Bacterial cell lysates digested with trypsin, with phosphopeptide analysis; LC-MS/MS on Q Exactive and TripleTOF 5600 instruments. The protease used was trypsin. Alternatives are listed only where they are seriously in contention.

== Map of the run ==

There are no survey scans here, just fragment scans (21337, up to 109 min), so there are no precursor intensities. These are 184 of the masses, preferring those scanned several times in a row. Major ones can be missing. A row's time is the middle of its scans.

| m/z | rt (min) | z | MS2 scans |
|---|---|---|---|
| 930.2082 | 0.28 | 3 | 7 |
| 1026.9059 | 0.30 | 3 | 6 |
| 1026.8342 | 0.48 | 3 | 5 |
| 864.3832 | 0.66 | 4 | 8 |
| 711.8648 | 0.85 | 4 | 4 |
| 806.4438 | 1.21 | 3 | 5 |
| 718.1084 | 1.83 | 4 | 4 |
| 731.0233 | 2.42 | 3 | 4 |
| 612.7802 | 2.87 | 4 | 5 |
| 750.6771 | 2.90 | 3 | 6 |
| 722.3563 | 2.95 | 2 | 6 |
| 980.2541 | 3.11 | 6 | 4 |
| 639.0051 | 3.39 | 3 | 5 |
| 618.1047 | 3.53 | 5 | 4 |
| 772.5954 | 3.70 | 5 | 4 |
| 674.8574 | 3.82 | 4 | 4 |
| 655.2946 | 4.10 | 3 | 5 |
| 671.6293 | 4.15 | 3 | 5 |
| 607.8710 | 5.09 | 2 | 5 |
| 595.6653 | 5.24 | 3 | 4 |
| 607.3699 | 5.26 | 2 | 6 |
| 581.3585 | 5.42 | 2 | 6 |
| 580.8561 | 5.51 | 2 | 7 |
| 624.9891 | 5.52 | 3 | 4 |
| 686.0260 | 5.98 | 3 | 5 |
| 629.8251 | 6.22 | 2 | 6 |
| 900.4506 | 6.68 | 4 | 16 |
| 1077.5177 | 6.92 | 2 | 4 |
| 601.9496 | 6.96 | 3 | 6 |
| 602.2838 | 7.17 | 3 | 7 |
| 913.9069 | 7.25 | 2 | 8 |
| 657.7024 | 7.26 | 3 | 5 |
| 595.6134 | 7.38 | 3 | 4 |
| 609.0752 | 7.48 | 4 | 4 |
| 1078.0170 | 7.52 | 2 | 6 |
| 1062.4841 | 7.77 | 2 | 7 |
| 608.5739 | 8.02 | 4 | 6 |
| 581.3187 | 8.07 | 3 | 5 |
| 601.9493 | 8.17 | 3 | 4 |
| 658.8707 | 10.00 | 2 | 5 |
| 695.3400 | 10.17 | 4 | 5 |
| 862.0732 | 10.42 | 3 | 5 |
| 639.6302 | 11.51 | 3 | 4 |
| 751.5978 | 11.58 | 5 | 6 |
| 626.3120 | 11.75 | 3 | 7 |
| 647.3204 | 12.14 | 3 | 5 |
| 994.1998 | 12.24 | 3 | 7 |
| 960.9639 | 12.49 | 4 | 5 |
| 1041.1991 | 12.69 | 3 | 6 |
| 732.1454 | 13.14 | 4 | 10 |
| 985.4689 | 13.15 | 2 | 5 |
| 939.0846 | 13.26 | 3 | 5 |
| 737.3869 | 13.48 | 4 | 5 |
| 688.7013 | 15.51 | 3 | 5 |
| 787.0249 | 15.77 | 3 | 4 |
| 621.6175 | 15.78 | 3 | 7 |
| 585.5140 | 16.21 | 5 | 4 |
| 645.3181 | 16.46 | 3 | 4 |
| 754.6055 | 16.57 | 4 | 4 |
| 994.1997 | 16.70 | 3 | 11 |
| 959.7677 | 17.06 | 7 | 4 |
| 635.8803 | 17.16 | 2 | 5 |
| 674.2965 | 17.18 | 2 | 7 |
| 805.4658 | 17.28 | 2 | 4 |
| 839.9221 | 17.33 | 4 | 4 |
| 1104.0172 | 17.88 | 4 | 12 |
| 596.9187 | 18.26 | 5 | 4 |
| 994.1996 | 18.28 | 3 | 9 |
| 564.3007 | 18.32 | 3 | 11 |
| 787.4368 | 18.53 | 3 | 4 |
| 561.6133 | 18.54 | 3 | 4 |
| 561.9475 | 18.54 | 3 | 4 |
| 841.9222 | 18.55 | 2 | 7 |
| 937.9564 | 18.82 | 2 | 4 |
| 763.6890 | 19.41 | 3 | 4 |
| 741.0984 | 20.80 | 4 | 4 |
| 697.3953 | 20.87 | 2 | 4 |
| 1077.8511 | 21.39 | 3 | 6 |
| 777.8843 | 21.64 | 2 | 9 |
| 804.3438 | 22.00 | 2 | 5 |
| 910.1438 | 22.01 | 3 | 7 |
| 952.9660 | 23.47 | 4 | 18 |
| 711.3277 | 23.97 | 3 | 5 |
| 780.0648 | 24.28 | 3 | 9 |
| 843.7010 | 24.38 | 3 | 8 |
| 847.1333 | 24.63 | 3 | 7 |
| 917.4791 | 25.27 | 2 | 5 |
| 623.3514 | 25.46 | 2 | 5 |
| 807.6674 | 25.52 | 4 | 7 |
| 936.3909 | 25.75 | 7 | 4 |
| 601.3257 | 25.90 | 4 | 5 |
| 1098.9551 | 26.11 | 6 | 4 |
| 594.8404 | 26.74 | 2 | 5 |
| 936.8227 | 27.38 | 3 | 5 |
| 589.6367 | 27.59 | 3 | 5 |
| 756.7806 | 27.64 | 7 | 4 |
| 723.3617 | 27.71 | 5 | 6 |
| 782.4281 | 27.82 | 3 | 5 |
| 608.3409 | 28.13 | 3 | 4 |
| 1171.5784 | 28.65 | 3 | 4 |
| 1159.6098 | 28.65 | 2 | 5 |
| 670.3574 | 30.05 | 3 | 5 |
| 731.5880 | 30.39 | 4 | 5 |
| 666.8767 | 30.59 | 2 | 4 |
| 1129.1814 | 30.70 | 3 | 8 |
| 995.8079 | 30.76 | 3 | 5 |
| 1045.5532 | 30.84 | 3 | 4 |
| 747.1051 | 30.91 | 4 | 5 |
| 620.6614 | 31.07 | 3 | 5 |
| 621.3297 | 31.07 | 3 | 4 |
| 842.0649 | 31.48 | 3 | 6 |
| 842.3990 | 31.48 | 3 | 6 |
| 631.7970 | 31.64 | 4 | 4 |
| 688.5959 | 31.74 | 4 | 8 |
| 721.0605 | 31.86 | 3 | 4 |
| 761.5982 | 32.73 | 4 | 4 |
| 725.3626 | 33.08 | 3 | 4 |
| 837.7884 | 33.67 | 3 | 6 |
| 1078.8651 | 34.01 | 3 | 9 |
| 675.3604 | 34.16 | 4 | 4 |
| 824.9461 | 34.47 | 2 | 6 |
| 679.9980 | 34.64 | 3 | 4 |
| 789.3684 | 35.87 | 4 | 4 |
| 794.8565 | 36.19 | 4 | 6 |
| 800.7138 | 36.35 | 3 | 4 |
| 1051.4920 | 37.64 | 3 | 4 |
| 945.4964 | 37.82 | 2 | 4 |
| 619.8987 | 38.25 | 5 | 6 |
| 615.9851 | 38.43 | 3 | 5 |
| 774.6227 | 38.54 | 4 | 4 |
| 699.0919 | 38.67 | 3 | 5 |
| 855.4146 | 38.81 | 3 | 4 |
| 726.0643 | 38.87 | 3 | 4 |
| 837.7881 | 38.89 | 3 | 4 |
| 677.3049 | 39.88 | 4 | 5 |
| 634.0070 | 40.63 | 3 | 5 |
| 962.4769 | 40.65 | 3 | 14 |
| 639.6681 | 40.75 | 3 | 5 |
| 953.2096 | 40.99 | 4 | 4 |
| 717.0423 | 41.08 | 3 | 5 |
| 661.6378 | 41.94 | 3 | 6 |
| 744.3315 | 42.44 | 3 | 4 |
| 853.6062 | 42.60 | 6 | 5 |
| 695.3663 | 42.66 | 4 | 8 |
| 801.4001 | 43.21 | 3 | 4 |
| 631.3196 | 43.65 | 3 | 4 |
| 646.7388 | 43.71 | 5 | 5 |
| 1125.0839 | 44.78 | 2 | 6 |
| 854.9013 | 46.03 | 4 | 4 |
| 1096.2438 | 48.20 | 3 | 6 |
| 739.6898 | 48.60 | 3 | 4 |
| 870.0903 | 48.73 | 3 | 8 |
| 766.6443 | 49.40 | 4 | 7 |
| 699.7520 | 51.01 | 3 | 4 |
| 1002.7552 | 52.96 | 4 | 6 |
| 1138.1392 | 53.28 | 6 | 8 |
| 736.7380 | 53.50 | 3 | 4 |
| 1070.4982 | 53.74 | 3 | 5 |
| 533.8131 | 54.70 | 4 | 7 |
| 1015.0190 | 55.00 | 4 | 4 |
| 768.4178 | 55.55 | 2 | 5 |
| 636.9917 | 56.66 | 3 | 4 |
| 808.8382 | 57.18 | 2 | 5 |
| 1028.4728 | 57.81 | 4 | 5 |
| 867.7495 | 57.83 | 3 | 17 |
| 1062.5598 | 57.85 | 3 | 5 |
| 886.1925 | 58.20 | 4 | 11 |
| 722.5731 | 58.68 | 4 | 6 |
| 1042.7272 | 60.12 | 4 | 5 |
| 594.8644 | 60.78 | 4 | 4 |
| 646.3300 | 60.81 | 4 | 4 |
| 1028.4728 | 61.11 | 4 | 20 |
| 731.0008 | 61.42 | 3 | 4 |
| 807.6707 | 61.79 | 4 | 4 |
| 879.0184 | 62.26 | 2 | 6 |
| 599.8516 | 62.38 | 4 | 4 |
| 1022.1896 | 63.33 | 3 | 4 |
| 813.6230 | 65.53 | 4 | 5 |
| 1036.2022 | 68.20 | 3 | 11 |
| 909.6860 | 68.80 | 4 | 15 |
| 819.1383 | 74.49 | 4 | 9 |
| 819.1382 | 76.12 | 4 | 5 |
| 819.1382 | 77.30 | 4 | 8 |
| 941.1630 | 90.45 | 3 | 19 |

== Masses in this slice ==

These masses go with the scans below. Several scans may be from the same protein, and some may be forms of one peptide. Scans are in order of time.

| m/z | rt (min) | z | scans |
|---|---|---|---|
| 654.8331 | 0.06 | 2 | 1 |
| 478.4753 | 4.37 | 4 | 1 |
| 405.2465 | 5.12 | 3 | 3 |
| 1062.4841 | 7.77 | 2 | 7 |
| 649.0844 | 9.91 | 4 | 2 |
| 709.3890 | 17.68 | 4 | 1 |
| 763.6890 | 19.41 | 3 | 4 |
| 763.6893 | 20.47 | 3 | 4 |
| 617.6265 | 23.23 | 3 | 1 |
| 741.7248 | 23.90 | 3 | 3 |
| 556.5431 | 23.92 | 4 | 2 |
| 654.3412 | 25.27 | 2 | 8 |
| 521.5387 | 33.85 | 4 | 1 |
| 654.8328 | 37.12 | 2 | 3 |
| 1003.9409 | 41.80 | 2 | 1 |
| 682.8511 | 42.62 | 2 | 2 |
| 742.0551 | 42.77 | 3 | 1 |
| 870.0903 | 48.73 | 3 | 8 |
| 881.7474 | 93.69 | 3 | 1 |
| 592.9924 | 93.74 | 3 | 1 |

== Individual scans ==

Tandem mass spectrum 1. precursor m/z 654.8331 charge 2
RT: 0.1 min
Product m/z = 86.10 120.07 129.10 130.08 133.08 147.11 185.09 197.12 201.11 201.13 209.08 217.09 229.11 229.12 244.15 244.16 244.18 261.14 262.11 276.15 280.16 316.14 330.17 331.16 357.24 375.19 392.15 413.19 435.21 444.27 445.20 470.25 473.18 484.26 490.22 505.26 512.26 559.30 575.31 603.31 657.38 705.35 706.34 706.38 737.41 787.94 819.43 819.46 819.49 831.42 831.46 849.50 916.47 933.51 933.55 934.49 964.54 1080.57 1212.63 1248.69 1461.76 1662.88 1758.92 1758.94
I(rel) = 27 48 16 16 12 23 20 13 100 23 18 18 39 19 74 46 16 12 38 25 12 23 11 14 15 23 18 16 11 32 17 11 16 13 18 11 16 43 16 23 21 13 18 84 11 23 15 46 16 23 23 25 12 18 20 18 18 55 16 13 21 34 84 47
Suggested sequence: DIFNLFDSIPK
Confidence in the match: almost certain, 99%
Source protein: SabA N-terminal extracellular adhesion domain-containing protein (DD776_03935, A0A496JCS2)
Marked peaks:
  244.16 y2
  559.30 y5
  280.16 y5++
  706.38 y6
  819.46 y7
  933.51 y8
  1080.57 y9
  229.12 b2
  603.31 b5
  130.08 y1-NH3
  916.47 y8-NH3
  86.10 immonium L/I

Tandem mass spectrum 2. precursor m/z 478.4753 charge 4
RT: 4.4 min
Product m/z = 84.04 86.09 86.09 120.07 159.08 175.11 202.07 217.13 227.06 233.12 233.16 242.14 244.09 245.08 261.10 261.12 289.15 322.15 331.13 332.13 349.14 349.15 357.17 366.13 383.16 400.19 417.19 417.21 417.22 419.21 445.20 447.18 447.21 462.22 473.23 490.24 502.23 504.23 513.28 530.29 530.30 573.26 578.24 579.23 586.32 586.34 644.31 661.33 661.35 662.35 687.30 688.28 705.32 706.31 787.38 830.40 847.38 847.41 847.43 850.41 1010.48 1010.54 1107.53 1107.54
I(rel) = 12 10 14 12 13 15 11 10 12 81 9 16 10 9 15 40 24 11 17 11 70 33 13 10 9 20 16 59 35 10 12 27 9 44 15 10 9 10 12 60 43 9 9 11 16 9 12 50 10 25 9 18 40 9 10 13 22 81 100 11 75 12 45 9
Suggested sequence: NSFLQDVPYWMLQNR
Confidence in the match: almost certain, 99%
Source protein: Tumor necrosis factor alpha-inducing protein (F7218_05740, A0A7K1P0X1)
Marked peaks:
  417.22 y3
  530.30 y4
  661.35 y5
  847.43 y6
  1010.48 y7
  1107.54 y8
  661.33 y10++
  349.15 b3
  705.32 b6
  400.19 y3-NH3
  513.28 y4-NH3
  644.31 y5-NH3
  830.40 y6-NH3
  331.13 b3-H2O
  332.13 b3-NH3
  445.20 b4-NH3
  687.30 b6-H2O
  688.28 b6-NH3
  578.24 int PYWM
  86.09 immonium L/I

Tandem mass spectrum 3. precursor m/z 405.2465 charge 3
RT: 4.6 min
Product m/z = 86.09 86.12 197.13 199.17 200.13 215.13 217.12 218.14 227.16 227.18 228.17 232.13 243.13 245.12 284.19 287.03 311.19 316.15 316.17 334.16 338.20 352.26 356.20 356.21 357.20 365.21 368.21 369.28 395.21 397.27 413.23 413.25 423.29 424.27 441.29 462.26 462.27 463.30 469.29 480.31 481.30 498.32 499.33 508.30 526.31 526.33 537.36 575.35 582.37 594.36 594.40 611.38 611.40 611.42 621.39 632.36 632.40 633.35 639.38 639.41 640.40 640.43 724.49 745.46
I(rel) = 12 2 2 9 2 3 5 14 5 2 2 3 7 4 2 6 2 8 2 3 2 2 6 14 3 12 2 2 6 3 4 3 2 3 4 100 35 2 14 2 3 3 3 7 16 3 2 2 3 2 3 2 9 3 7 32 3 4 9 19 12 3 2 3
Suggested sequence: LLELLGLPFAK
Confidence in the match: almost certain, 98%
Source protein: Large ribosomal subunit protein uL5 (rplE, P56033)
Marked peaks:
  462.27 y4
  575.35 y5
  632.36 y6
  745.46 y7
  227.18 b2
  356.21 b3
  469.29 b4
  582.37 b5
  639.41 b6
  338.20 b3-H2O
  621.39 b6-H2O
  611.40 a6
  86.09 immonium L/I

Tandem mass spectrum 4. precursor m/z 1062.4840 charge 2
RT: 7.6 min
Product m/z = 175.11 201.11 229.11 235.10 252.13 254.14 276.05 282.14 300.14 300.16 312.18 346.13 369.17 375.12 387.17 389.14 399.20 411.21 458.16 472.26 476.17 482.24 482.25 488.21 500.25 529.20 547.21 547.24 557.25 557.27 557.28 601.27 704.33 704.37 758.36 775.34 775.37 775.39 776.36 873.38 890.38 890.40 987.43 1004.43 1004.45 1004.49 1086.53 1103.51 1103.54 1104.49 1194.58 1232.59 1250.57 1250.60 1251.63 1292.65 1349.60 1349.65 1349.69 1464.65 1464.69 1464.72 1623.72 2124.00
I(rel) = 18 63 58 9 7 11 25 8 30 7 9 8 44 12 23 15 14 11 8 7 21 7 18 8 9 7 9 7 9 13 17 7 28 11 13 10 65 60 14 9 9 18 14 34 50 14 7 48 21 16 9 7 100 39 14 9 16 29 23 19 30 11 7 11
Suggested sequence: DLASLC(+57.02)DVFVNDAFGTSHR
Confidence in the match: highly likely, 95%
Source protein: Phosphoglycerate kinase (pgk, Q9ZJP1)
Marked peaks:
  312.18 y2
  399.20 y3
  557.28 y5
  775.39 y7
  890.40 y8
  1004.45 y9
  1103.51 y10
  1250.60 y11
  1349.65 y12
  1464.69 y13
  775.34 b7
  1349.60 b12
  758.36 y7-NH3
  873.38 y8-NH3
  987.43 y9-NH3
  1232.59 y11-H2O
  482.25 b5-H2O
  2124.00 parent

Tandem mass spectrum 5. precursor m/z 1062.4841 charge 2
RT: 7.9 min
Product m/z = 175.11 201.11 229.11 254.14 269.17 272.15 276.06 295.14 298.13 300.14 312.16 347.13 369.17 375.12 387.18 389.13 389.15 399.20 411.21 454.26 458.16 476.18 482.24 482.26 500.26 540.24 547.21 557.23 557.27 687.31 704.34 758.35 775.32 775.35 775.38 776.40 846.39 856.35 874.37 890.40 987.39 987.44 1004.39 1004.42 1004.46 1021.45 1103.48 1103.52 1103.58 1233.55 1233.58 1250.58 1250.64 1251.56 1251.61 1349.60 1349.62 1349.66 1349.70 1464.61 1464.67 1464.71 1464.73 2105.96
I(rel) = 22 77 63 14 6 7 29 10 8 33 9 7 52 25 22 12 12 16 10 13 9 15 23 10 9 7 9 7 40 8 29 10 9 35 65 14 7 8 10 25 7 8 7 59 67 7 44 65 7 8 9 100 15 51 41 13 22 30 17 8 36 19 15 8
Same precursor as scan 4 and at about the same time. Recurring here: scan 4's y5, y7, y8, y9, y10, y11, y12 and y13.
Suggested sequence: DLASLC(+57.02)DVFVNDAFGTSHR
Confidence in the match: almost certain, 99%
Source protein: Phosphoglycerate kinase (pgk, Q9ZJP1)
Marked peaks:
  399.20 y3
  557.27 y5
  704.34 y6
  775.38 y7
  890.40 y8
  1004.46 y9
  1103.52 y10
  1250.58 y11
  1349.66 y12
  1464.67 y13
  387.18 b4
  500.26 b5
  775.32 b7
  874.37 b8
  1021.45 b9
  1349.60 b12
  482.24 y4-H2O
  540.24 y5-NH3
  687.31 y6-NH3
  758.35 y7-NH3
  987.44 y9-NH3
  1233.58 y11-NH3
  482.26 b5-H2O
  846.39 a8
  476.18 int SLC(+57.02)D

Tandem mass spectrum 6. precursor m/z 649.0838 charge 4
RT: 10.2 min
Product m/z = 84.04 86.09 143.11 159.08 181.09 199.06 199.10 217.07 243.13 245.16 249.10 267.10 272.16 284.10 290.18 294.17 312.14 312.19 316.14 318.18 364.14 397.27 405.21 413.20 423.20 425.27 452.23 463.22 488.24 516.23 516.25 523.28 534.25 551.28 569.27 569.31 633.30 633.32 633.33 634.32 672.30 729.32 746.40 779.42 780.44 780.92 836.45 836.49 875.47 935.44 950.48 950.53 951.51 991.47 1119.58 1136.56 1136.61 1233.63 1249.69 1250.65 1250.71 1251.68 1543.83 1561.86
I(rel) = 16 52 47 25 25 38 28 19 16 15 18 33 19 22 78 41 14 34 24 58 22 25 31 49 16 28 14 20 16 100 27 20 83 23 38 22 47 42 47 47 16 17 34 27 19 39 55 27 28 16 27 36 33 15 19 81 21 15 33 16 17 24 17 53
Suggested sequence: (+57.02)-LFSEVIESAPTILWNGPLGVHEK
Confidence in the match: less likely, 35%
Other contenders: (+57.02)-LFSEVIESAPTIIWNGPLGVHEK [less likely, 35%]
These differ only by I and L, which have the same mass.
Source protein: Phosphoglycerate kinase (pgk, Q9ZJP1), if the peptide is right
Marked peaks for the first candidate:
  413.20 y3
  779.42 y7
  836.45 y8
  950.48 y9
  1136.56 y10
  780.92 y14++
  318.18 b2
  405.21 b3
  534.25 b4
  633.32 b5
  746.40 b6
  551.28 y5-H2O
  1543.83 y14-NH3
  516.23 b4-H2O
  290.18 a2
  312.19 int PTI
  425.27 int PTIL
  463.22 int FSEV
  84.04 immonium E-H2O
  86.09 immonium L/I

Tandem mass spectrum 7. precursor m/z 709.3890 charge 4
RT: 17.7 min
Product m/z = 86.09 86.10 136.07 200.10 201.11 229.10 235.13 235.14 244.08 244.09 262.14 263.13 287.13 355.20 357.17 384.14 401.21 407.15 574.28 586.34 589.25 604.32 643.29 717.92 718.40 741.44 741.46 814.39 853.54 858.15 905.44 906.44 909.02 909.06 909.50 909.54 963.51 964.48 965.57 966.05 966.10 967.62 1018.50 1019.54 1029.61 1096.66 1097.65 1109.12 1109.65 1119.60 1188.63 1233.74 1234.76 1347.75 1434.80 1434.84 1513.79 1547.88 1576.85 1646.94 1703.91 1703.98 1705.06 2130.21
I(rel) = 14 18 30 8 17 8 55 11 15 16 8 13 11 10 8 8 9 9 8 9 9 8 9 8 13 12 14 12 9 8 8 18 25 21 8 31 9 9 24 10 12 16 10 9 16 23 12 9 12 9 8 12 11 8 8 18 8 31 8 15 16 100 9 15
Suggested sequence: VYGGELSAQILGVISNHEILRPLVEK
Confidence in the match: almost certain, 99%
Source protein: a variant or close relative of Formyltetrahydrofolate deformylase (purU, A0AB36S1E5)
Marked peaks:
  741.46 y6
  967.62 y8
  1096.66 y9
  1233.74 y10
  1347.75 y11
  1434.80 y12
  717.92 y12++
  1547.88 y13
  1646.94 y14
  1703.98 y15
  909.02 y16++
  965.57 y17++
  1029.61 y18++
  858.15 y24+++
  905.44 b9
  1188.63 b12
  235.14 a2
  244.09 int GGE
  407.15 int YGGE
  86.10 immonium L/I

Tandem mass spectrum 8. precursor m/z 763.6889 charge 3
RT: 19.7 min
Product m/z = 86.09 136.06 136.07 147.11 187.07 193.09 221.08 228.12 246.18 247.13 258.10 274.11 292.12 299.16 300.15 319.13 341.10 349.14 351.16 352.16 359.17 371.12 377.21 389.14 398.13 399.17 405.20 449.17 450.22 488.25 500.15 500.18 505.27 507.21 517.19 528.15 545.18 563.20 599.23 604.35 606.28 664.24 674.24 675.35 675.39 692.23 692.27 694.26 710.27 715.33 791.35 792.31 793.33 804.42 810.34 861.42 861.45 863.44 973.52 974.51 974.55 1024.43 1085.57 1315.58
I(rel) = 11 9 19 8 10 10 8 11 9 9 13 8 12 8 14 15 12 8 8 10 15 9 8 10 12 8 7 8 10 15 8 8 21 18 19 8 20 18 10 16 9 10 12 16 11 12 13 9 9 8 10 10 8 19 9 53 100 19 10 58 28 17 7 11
Suggested sequence: EDNGFFVSAGYQIGEAVQMVK
Confidence in the match: highly likely, 90%
Source protein: SabA N-terminal extracellular adhesion domain-containing protein (DD776_03935, A0A496JCS2)
Marked peaks:
  147.11 y1
  246.18 y2
  604.35 y5
  675.39 y6
  804.42 y7
  861.45 y8
  974.55 y9
  710.27 b6
  1024.43 b10
  1315.58 b12
  488.25 y4-NH3
  1085.57 y10-NH3
  398.13 b4-H2O
  692.27 b6-H2O
  791.35 b7-H2O
  792.31 b7-NH3
  300.15 int IGE

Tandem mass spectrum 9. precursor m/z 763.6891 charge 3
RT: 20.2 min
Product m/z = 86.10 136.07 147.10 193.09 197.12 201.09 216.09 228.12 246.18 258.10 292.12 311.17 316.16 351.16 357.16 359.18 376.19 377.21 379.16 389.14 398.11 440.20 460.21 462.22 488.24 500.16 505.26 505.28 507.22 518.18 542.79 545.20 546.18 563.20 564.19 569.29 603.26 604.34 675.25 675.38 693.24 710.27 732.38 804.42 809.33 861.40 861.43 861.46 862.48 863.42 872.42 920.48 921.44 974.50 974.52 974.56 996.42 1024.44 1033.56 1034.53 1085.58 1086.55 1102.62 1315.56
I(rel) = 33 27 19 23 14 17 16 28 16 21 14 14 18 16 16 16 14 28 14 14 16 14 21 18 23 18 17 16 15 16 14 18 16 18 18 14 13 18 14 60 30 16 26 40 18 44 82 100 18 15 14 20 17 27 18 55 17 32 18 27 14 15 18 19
The same precursor as scan 8. The peaks in common include that scan's b6, b10, b12, y2, y5, y6, y7 and y8.
Suggested sequence: EDNGFFVSAGYQIGEAVQMVK
Confidence in the match: highly likely, 90%
Source protein: SabA N-terminal extracellular adhesion domain-containing protein (DD776_03935, A0A496JCS2)
Marked peaks:
  246.18 y2
  377.21 y3
  505.28 y4
  604.34 y5
  675.38 y6
  804.42 y7
  861.46 y8
  974.52 y9
  563.20 b5
  710.27 b6
  1024.44 b10
  1315.56 b12
  1085.58 y10-NH3
  542.79 y10-H2O++
  732.38 y14-NH3++
  545.20 b5-H2O
  546.18 b5-NH3
  693.24 b6-NH3
  359.18 int VQM
  86.10 immonium L/I

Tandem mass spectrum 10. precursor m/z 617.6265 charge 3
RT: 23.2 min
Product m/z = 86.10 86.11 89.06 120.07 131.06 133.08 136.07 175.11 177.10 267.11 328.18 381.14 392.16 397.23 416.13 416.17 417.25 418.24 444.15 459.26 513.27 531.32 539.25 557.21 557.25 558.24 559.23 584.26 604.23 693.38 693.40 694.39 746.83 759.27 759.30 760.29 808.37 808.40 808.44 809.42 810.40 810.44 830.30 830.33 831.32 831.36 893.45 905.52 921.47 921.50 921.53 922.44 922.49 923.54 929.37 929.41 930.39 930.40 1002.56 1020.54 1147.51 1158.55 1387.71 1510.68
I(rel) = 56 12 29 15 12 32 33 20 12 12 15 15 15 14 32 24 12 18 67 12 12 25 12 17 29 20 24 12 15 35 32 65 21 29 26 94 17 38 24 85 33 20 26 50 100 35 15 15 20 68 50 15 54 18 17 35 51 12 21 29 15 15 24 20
Suggested sequence: M(+15.99)ADQ(-17.03)ISDAVLDYIIER
Confidence in the match: less likely, 30%
Source protein: S-adenosylmethionine synthase (metK, P56460), if the peptide is right
Marked peaks:
  417.25 y3
  693.40 y5
  808.40 y6
  921.50 y7
  760.29 b7
  831.32 b8
  930.39 b9
  1002.56 y8-H2O
  86.10 immonium L/I
  136.07 immonium Y

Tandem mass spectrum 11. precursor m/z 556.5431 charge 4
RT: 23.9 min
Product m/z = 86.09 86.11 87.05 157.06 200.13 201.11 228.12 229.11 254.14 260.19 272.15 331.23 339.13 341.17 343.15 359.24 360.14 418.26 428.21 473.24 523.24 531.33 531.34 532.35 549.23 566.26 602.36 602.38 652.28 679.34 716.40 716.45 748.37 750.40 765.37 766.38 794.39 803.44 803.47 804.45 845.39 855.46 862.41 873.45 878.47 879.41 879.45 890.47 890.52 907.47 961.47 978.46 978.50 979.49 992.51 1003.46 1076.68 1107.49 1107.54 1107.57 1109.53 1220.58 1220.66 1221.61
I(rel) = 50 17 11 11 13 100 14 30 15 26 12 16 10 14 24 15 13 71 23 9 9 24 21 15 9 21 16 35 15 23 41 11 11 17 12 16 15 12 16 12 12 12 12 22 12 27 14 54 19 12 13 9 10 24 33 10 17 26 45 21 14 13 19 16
Suggested sequence: DLNLSNHIAEILSSNAISALK
Confidence in the match: highly likely, 90%
Source protein: a variant or close relative of tRNA hydroxylation protein P (trhP, P56113)
Marked peaks:
  418.26 y4
  531.34 y5
  602.38 y6
  803.47 y8
  794.39 b7
  907.47 b8
  978.50 b9
  1107.54 b10
  961.47 b9-NH3
  766.38 a7

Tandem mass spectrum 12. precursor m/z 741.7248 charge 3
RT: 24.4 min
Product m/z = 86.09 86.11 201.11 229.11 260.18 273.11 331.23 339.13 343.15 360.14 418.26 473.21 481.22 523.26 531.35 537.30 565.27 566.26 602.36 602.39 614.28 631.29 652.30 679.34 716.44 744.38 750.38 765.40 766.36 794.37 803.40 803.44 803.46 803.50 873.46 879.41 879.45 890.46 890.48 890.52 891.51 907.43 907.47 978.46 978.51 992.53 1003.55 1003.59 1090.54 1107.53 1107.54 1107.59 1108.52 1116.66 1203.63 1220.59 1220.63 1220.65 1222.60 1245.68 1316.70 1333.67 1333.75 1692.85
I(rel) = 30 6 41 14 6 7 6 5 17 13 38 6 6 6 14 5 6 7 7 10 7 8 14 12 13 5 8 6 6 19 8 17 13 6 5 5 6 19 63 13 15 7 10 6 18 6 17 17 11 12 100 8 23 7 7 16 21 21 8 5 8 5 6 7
The same neutral mass as scan 11, at another charge and at about the same time. Recurring here: scan 11's b8, b9, b10, y5, y6 and y8.
Suggested sequence: DLNLSNHIAEILSSNAISALK
Confidence in the match: almost certain, 99%
Source protein: a variant or close relative of tRNA hydroxylation protein P (trhP, P56113)
Marked peaks:
  531.35 y5
  602.39 y6
  716.44 y7
  803.46 y8
  890.48 y9
  1003.59 y10
  1116.66 y11
  1245.68 y12
  794.37 b7
  907.47 b8
  978.51 b9
  1107.54 b10
  1220.63 b11
  1692.85 b16
  873.46 y9-NH3
  1090.54 b10-NH3
  1316.70 b12-NH3

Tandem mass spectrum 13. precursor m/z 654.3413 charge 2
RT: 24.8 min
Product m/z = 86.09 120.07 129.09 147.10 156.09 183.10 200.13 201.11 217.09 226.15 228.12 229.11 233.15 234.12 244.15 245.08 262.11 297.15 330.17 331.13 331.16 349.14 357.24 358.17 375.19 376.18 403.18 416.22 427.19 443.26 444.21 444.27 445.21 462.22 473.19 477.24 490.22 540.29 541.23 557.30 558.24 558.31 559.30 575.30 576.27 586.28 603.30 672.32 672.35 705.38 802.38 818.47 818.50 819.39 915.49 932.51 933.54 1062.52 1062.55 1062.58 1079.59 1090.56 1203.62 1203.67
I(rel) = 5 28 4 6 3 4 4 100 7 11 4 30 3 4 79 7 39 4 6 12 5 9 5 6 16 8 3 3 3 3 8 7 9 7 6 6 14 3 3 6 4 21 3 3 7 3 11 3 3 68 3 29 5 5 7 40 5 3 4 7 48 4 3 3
Suggested sequence: DIFNLFNSIPK
Confidence in the match: almost certain, 99%
Source protein: a variant or close relative of SabA N-terminal extracellular adhesion domain-containing protein (DD776_03935, A0A496JCS2)
Marked peaks:
  444.27 y4
  558.31 y5
  705.38 y6
  818.47 y7
  932.51 y8
  1079.59 y9
  540.29 y9++
  376.18 b3
  490.22 b4
  603.30 b5
  915.49 y8-NH3
  1062.58 y9-NH3
  358.17 b3-H2O
  473.19 b4-NH3
  586.28 b5-NH3
  86.09 immonium L/I

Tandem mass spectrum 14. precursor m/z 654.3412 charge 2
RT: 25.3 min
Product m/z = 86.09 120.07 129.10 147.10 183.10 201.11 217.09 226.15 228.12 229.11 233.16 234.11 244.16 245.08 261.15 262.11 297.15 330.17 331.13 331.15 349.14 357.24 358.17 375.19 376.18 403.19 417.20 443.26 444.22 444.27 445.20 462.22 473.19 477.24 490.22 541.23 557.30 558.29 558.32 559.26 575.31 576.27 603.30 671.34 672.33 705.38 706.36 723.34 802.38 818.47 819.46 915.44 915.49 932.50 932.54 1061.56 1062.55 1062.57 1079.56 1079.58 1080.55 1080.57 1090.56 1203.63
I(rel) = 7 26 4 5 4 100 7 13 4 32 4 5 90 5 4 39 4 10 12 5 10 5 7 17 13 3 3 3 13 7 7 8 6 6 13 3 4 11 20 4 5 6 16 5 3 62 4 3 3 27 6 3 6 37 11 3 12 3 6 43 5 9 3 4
Same precursor as scan 13. The peaks in common include that scan's b4, b5, y4, y5, y6, y7, y8 and y9.
Suggested sequence: DIFNLFNSIPK
Confidence in the match: almost certain, 99%
Source protein: a variant or close relative of SabA N-terminal extracellular adhesion domain-containing protein (DD776_03935, A0A496JCS2)
Marked peaks:
  357.24 y3
  444.27 y4
  558.32 y5
  705.38 y6
  818.47 y7
  932.50 y8
  1079.58 y9
  376.18 b3
  490.22 b4
  603.30 b5
  915.49 y8-NH3
  1061.56 y9-H2O
  1062.55 y9-NH3
  358.17 b3-H2O
  473.19 b4-NH3
  575.31 a5
  86.09 immonium L/I

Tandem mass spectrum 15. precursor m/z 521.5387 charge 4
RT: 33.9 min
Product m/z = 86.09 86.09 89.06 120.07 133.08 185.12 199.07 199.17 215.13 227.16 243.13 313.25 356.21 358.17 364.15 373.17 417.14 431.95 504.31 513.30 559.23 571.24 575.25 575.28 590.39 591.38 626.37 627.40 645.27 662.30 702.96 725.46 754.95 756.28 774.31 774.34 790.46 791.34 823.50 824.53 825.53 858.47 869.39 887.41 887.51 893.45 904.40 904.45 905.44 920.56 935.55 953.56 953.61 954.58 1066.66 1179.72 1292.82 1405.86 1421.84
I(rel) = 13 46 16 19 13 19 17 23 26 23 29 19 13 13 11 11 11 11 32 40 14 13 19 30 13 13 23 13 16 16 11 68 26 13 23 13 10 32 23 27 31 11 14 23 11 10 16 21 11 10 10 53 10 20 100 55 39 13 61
Suggested sequence: ALENFSELLIEVVLTHKK
Confidence in the match: highly likely, 90%
Source protein: Formyltetrahydrofolate deformylase (purU, A0AB36S1E5)
Marked peaks:
  725.46 y6
  824.53 y7
  953.56 y8
  1066.66 y9
  1292.82 y11
  754.95 y13++
  575.28 b5
  904.45 b8
  935.55 y8-H2O
  774.34 b7-NH3
  887.41 b8-NH3
  364.15 int FSE
  86.09 immonium L/I

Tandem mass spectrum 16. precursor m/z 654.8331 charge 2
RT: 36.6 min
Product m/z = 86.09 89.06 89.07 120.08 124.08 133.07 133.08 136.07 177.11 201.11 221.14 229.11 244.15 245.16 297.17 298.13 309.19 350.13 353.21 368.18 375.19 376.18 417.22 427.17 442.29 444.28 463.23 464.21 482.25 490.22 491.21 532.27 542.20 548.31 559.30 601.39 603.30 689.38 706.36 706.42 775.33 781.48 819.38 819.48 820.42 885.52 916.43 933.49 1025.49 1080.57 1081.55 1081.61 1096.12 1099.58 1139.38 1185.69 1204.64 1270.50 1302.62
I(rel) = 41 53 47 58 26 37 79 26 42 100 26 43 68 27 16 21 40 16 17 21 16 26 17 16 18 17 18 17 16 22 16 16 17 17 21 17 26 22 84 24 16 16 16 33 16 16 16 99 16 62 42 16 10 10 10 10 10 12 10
The same precursor as scan 1, but 37 min later. The peaks in common include scan 1's y5, y6, y8 and y9.
Suggested sequence: DIFNLFDSIPK
Confidence in the match: almost certain, 99%
Source protein: SabA N-terminal extracellular adhesion domain-containing protein (DD776_03935, A0A496JCS2)
Marked peaks:
  444.28 y4
  559.30 y5
  706.36 y6
  933.49 y8
  1080.57 y9
  376.18 b3
  490.22 b4
  603.30 b5
  532.27 y9-NH3++
  86.09 immonium L/I
  120.08 immonium F

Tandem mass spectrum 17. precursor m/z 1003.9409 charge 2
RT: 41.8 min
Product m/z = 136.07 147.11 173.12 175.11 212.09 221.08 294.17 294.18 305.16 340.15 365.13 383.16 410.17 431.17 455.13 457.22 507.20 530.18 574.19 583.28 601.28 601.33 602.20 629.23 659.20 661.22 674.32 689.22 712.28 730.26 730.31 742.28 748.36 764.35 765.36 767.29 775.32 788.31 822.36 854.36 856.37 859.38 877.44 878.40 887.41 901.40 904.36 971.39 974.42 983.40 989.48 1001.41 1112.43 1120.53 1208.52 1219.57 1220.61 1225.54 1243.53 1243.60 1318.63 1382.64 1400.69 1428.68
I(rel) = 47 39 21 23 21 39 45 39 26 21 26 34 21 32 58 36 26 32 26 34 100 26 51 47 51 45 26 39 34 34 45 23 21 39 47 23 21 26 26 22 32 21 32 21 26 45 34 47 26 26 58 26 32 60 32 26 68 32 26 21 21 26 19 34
Suggested sequence: unknown

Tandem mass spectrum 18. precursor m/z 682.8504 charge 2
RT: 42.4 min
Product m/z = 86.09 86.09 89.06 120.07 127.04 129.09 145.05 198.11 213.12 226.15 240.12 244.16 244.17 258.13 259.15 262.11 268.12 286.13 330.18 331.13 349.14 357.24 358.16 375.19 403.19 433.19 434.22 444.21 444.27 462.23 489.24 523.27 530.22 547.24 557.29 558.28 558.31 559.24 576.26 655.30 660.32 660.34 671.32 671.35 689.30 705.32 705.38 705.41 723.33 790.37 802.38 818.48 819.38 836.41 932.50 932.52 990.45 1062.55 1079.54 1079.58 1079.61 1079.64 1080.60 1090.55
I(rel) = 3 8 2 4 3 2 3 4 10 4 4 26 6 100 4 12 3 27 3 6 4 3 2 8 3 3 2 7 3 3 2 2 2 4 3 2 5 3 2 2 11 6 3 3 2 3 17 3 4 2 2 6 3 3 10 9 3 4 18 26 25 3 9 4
Suggested sequence: (+57.02)-DIFNLFNSIPK
Confidence in the match: less likely, 35%
Source protein: a variant or close relative of SabA N-terminal extracellular adhesion domain-containing protein (DD776_03935, A0A496JCS2), if the peptide is right
Marked peaks:
  705.38 y6
  818.48 y7
  932.52 y8
  1079.58 y9
  660.34 b5
  1062.55 y9-NH3
  530.22 b4-NH3
  790.37 b6-NH3
  990.45 b8-H2O
  86.09 immonium L/I

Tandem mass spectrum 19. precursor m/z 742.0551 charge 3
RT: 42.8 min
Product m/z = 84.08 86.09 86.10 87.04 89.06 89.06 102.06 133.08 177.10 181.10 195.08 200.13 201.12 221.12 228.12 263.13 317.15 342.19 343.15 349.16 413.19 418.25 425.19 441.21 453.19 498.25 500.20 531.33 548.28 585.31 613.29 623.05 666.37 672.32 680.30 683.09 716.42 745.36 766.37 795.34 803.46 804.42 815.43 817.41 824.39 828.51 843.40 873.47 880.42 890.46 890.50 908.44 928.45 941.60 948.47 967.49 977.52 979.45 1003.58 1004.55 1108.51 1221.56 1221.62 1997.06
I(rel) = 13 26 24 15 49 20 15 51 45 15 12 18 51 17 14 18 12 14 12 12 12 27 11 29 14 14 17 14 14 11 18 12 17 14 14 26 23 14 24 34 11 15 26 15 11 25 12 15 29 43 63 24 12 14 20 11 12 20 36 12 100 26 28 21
Suggested sequence: DLNLSN(+0.98)HIAEILSSNAISALK
Confidence in the match: about even, 45%
Other contenders: DLN(+0.98)LSNHIAEILSSNAISALK [less likely, 25%]
Too few site-determining ions to place the modification firmly.
Source protein: a variant or close relative of tRNA hydroxylation protein P (trhP, P56113), if the peptide is right
Marked peaks for the first candidate:
  716.42 y7
  803.46 y8
  890.50 y9
  1003.58 y10
  795.34 b7
  908.44 b8
  1108.51 b10
  1221.62 b11
  873.47 y9-NH3
  84.08 immonium K-NH3

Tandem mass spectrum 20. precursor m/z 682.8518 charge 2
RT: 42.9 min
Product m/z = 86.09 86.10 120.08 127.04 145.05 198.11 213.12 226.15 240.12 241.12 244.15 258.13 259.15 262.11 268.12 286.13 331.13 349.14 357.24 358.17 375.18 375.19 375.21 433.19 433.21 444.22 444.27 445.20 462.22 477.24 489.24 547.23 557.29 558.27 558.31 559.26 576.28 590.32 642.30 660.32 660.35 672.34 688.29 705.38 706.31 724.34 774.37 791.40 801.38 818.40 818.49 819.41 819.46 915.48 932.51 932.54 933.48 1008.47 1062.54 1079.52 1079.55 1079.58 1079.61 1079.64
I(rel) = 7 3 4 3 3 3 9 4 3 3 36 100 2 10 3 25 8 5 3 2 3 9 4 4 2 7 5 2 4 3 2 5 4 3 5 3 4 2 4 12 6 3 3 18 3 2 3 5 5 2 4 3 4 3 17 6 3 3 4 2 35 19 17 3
Against scan 13, the neutral mass is about 57.02 Da heavier. Shared peaks include that scan's y4, y6, y8 and y9.
Suggested sequence: (+57.02)-DIFNLFNSIPK
Confidence in the match: more likely than not, 65%
Other contenders: D(+57.02)IFNLFNSIPK [less likely, 5%]
Too few site-determining ions to place the modification firmly.
Source protein: a variant or close relative of SabA N-terminal extracellular adhesion domain-containing protein (DD776_03935, A0A496JCS2), if the peptide is right
Marked peaks for the first candidate:
  444.27 y4
  705.38 y6
  818.49 y7
  932.51 y8
  1079.58 y9
  433.21 b3
  660.35 b5
  1008.47 b8
  915.48 y8-NH3
  1062.54 y9-NH3
  120.08 immonium F

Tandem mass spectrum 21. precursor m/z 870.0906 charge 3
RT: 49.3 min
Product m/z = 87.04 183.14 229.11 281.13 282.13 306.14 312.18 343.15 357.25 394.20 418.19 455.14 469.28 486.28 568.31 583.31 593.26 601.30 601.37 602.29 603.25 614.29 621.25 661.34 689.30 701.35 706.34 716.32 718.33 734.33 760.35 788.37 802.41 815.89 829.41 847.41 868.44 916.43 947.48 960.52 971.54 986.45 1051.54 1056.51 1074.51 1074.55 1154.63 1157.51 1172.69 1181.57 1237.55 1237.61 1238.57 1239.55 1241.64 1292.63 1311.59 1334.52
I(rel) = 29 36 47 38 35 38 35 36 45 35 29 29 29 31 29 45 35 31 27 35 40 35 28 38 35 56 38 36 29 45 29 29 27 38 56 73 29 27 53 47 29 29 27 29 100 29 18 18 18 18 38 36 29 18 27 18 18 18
Suggested sequence: FGTEWIILPNSLYGTWEDEPIK
Confidence in the match: about even, 50%
Other contenders: FGTEWIILPNSLYGTWEDEPLK [about even, 40%]
These differ only by I and L, which have the same mass.
Source protein: 5'-nucleotidase, lipoprotein e(P4) family (HGK51_06145, A0ABD7CDB6)
Marked peaks for the first candidate:
  357.25 y3
  916.43 y7
  1074.51 y9
  1237.55 y10
  306.14 b3
  621.25 b5
  734.33 b6
  960.52 b8
  583.31 y5-H2O
  1056.51 y9-H2O
  815.89 y14-H2O++
  603.25 b5-H2O
  716.32 b6-H2O
  829.41 b7-H2O
  1241.64 b11-NH3

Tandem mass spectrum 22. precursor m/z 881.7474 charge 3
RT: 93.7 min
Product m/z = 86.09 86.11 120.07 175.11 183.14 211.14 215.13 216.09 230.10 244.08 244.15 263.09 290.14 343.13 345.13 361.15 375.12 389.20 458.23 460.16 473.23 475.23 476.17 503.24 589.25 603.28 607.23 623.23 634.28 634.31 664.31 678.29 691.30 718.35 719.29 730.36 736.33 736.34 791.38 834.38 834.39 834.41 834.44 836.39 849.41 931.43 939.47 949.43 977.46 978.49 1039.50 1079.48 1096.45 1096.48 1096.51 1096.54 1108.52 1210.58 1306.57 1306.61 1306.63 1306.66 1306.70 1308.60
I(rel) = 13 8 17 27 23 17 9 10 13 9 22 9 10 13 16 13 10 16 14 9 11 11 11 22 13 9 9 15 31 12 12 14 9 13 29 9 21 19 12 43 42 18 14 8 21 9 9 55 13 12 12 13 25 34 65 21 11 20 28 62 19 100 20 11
Suggested sequence: ITNEMFIQMTQPIFDSLMNVDR
Confidence in the match: more likely than not, 65%
Other contenders: ITNEMFIQMTKPIFDSLMNVDR [less likely, 25%]
More than one sequence is compatible with the scan.
Source protein: Tumor necrosis factor alpha-inducing protein (F7218_05740, A0A7K1P0X1), if the peptide is right
Marked peaks for the first candidate:
  290.14 y2
  834.41 y7
  949.43 y8
  475.23 y8++
  1096.51 y9
  1306.66 y11
  458.23 b4
  736.33 b6
  849.41 b7
  1108.52 b9
  730.36 y6-NH3
  931.43 y8-H2O
  1079.48 y9-NH3
  719.29 b6-NH3

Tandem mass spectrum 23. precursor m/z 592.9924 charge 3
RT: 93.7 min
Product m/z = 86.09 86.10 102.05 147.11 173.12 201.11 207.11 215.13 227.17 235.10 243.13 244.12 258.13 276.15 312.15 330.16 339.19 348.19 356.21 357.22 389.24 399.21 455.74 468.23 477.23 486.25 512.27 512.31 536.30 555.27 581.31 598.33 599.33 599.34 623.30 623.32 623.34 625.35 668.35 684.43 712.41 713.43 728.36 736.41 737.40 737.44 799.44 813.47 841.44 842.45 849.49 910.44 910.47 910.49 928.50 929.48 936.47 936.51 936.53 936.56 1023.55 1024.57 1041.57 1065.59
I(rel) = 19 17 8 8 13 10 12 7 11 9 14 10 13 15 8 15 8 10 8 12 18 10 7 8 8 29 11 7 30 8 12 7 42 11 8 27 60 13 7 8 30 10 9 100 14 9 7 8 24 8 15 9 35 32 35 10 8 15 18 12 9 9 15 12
Suggested sequence: DKLEILESLISFLEK
Confidence in the match: about even, 50%
Other contenders: DKLEILESIISFLEK [about even, 50%]
These differ only by I and L, which have the same mass.
Source protein: Oxygen-independent coproporphyrinogen III oxidase (hemN, O25376)
Marked peaks for the first candidate:
  276.15 y2
  389.24 y3
  536.30 y4
  623.34 y5
  736.41 y6
  849.49 y7
  936.53 y8
  1065.59 y9
  244.12 b2
  357.22 b3
  486.25 b4
  599.34 b5
  712.41 b6
  928.50 b8
  1041.57 b9
  910.49 b8-H2O
  455.74 b8-H2O++
  1023.55 b9-H2O
  1024.57 b9-NH3
  235.10 int SF
  330.16 int LES
  356.21 int LEI
  477.23 int SFLE
  86.10 immonium L/I

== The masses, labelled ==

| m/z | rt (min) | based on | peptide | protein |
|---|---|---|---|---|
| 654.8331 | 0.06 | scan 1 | DIFNLFDSIPK | SabA N-terminal extracellular adhesion domain-containing protein (A0A496JCS2) |
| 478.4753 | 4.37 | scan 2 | NSFLQDVPYWMLQNR | Tumor necrosis factor alpha-inducing protein (A0A7K1P0X1) |
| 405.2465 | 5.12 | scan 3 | LLELLGLPFAK | rplE |
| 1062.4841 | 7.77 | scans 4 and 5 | DLASLC(+57.02)DVFVNDAFGTSHR | pgk |
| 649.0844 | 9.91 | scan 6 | (+57.02)-LFSEVIESAPTILWNGPLGVHEK (only a guess) | pgk, if the peptide is right |
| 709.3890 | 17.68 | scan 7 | VYGGELSAQILGVISNHEILRPLVEK | a variant or close relative of purU |
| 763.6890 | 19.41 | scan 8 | EDNGFFVSAGYQIGEAVQMVK | SabA N-terminal extracellular adhesion domain-containing protein (A0A496JCS2) |
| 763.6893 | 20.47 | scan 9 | EDNGFFVSAGYQIGEAVQMVK | SabA N-terminal extracellular adhesion domain-containing protein (A0A496JCS2) |
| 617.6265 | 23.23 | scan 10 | M(+15.99)ADQ(-17.03)ISDAVLDYIIER (only a guess) | metK, if the peptide is right |
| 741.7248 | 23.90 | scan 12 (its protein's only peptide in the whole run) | DLNLSNHIAEILSSNAISALK | a variant or close relative of trhP (rests on one peptide) |
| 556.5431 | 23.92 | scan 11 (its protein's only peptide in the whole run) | DLNLSNHIAEILSSNAISALK | a variant or close relative of trhP (rests on one peptide) |
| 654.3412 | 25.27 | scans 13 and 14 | DIFNLFNSIPK | a variant or close relative of SabA N-terminal extracellular adhesion domain-containing protein (A0A496JCS2) |
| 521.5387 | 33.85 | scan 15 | ALENFSELLIEVVLTHKK | purU |
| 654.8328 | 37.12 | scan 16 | DIFNLFDSIPK | SabA N-terminal extracellular adhesion domain-containing protein (A0A496JCS2) |
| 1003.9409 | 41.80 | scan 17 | unlabelled | - |
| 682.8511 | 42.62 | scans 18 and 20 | (+57.02)-DIFNLFNSIPK (uncertain) | a variant or close relative of SabA N-terminal extracellular adhesion domain-containing protein (A0A496JCS2), if the peptide is right |
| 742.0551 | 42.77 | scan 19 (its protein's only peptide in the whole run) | DLNLSN(+0.98)HIAEILSSNAISALK (only a guess) | a variant or close relative of trhP, if the peptide is right (rests on one peptide) |
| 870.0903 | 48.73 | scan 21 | FGTEWIILPNSLYGTWEDEPIK (I or L uncertain) | 5'-nucleotidase, lipoprotein e(P4) family (A0ABD7CDB6) |
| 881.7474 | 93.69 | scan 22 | ITNEMFIQMTQPIFDSLMNVDR (uncertain) | Tumor necrosis factor alpha-inducing protein (A0A7K1P0X1), if the peptide is right |
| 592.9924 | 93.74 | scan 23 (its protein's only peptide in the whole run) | DKLEILESLISFLEK (I or L uncertain) | hemN (rests on one peptide) |

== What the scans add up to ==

- Scans 1, 8, 9, 13, 14 and 16: 3 peptides of SabA N-terminal extracellular adhesion domain-containing protein (DD776_03935, A0A496JCS2) or of its close relatives. Scans 18 and 20 may belong here too.
- Scans 7 and 15: 2 peptides of Formyltetrahydrofolate deformylase (purU, A0AB36S1E5) or of its close relatives.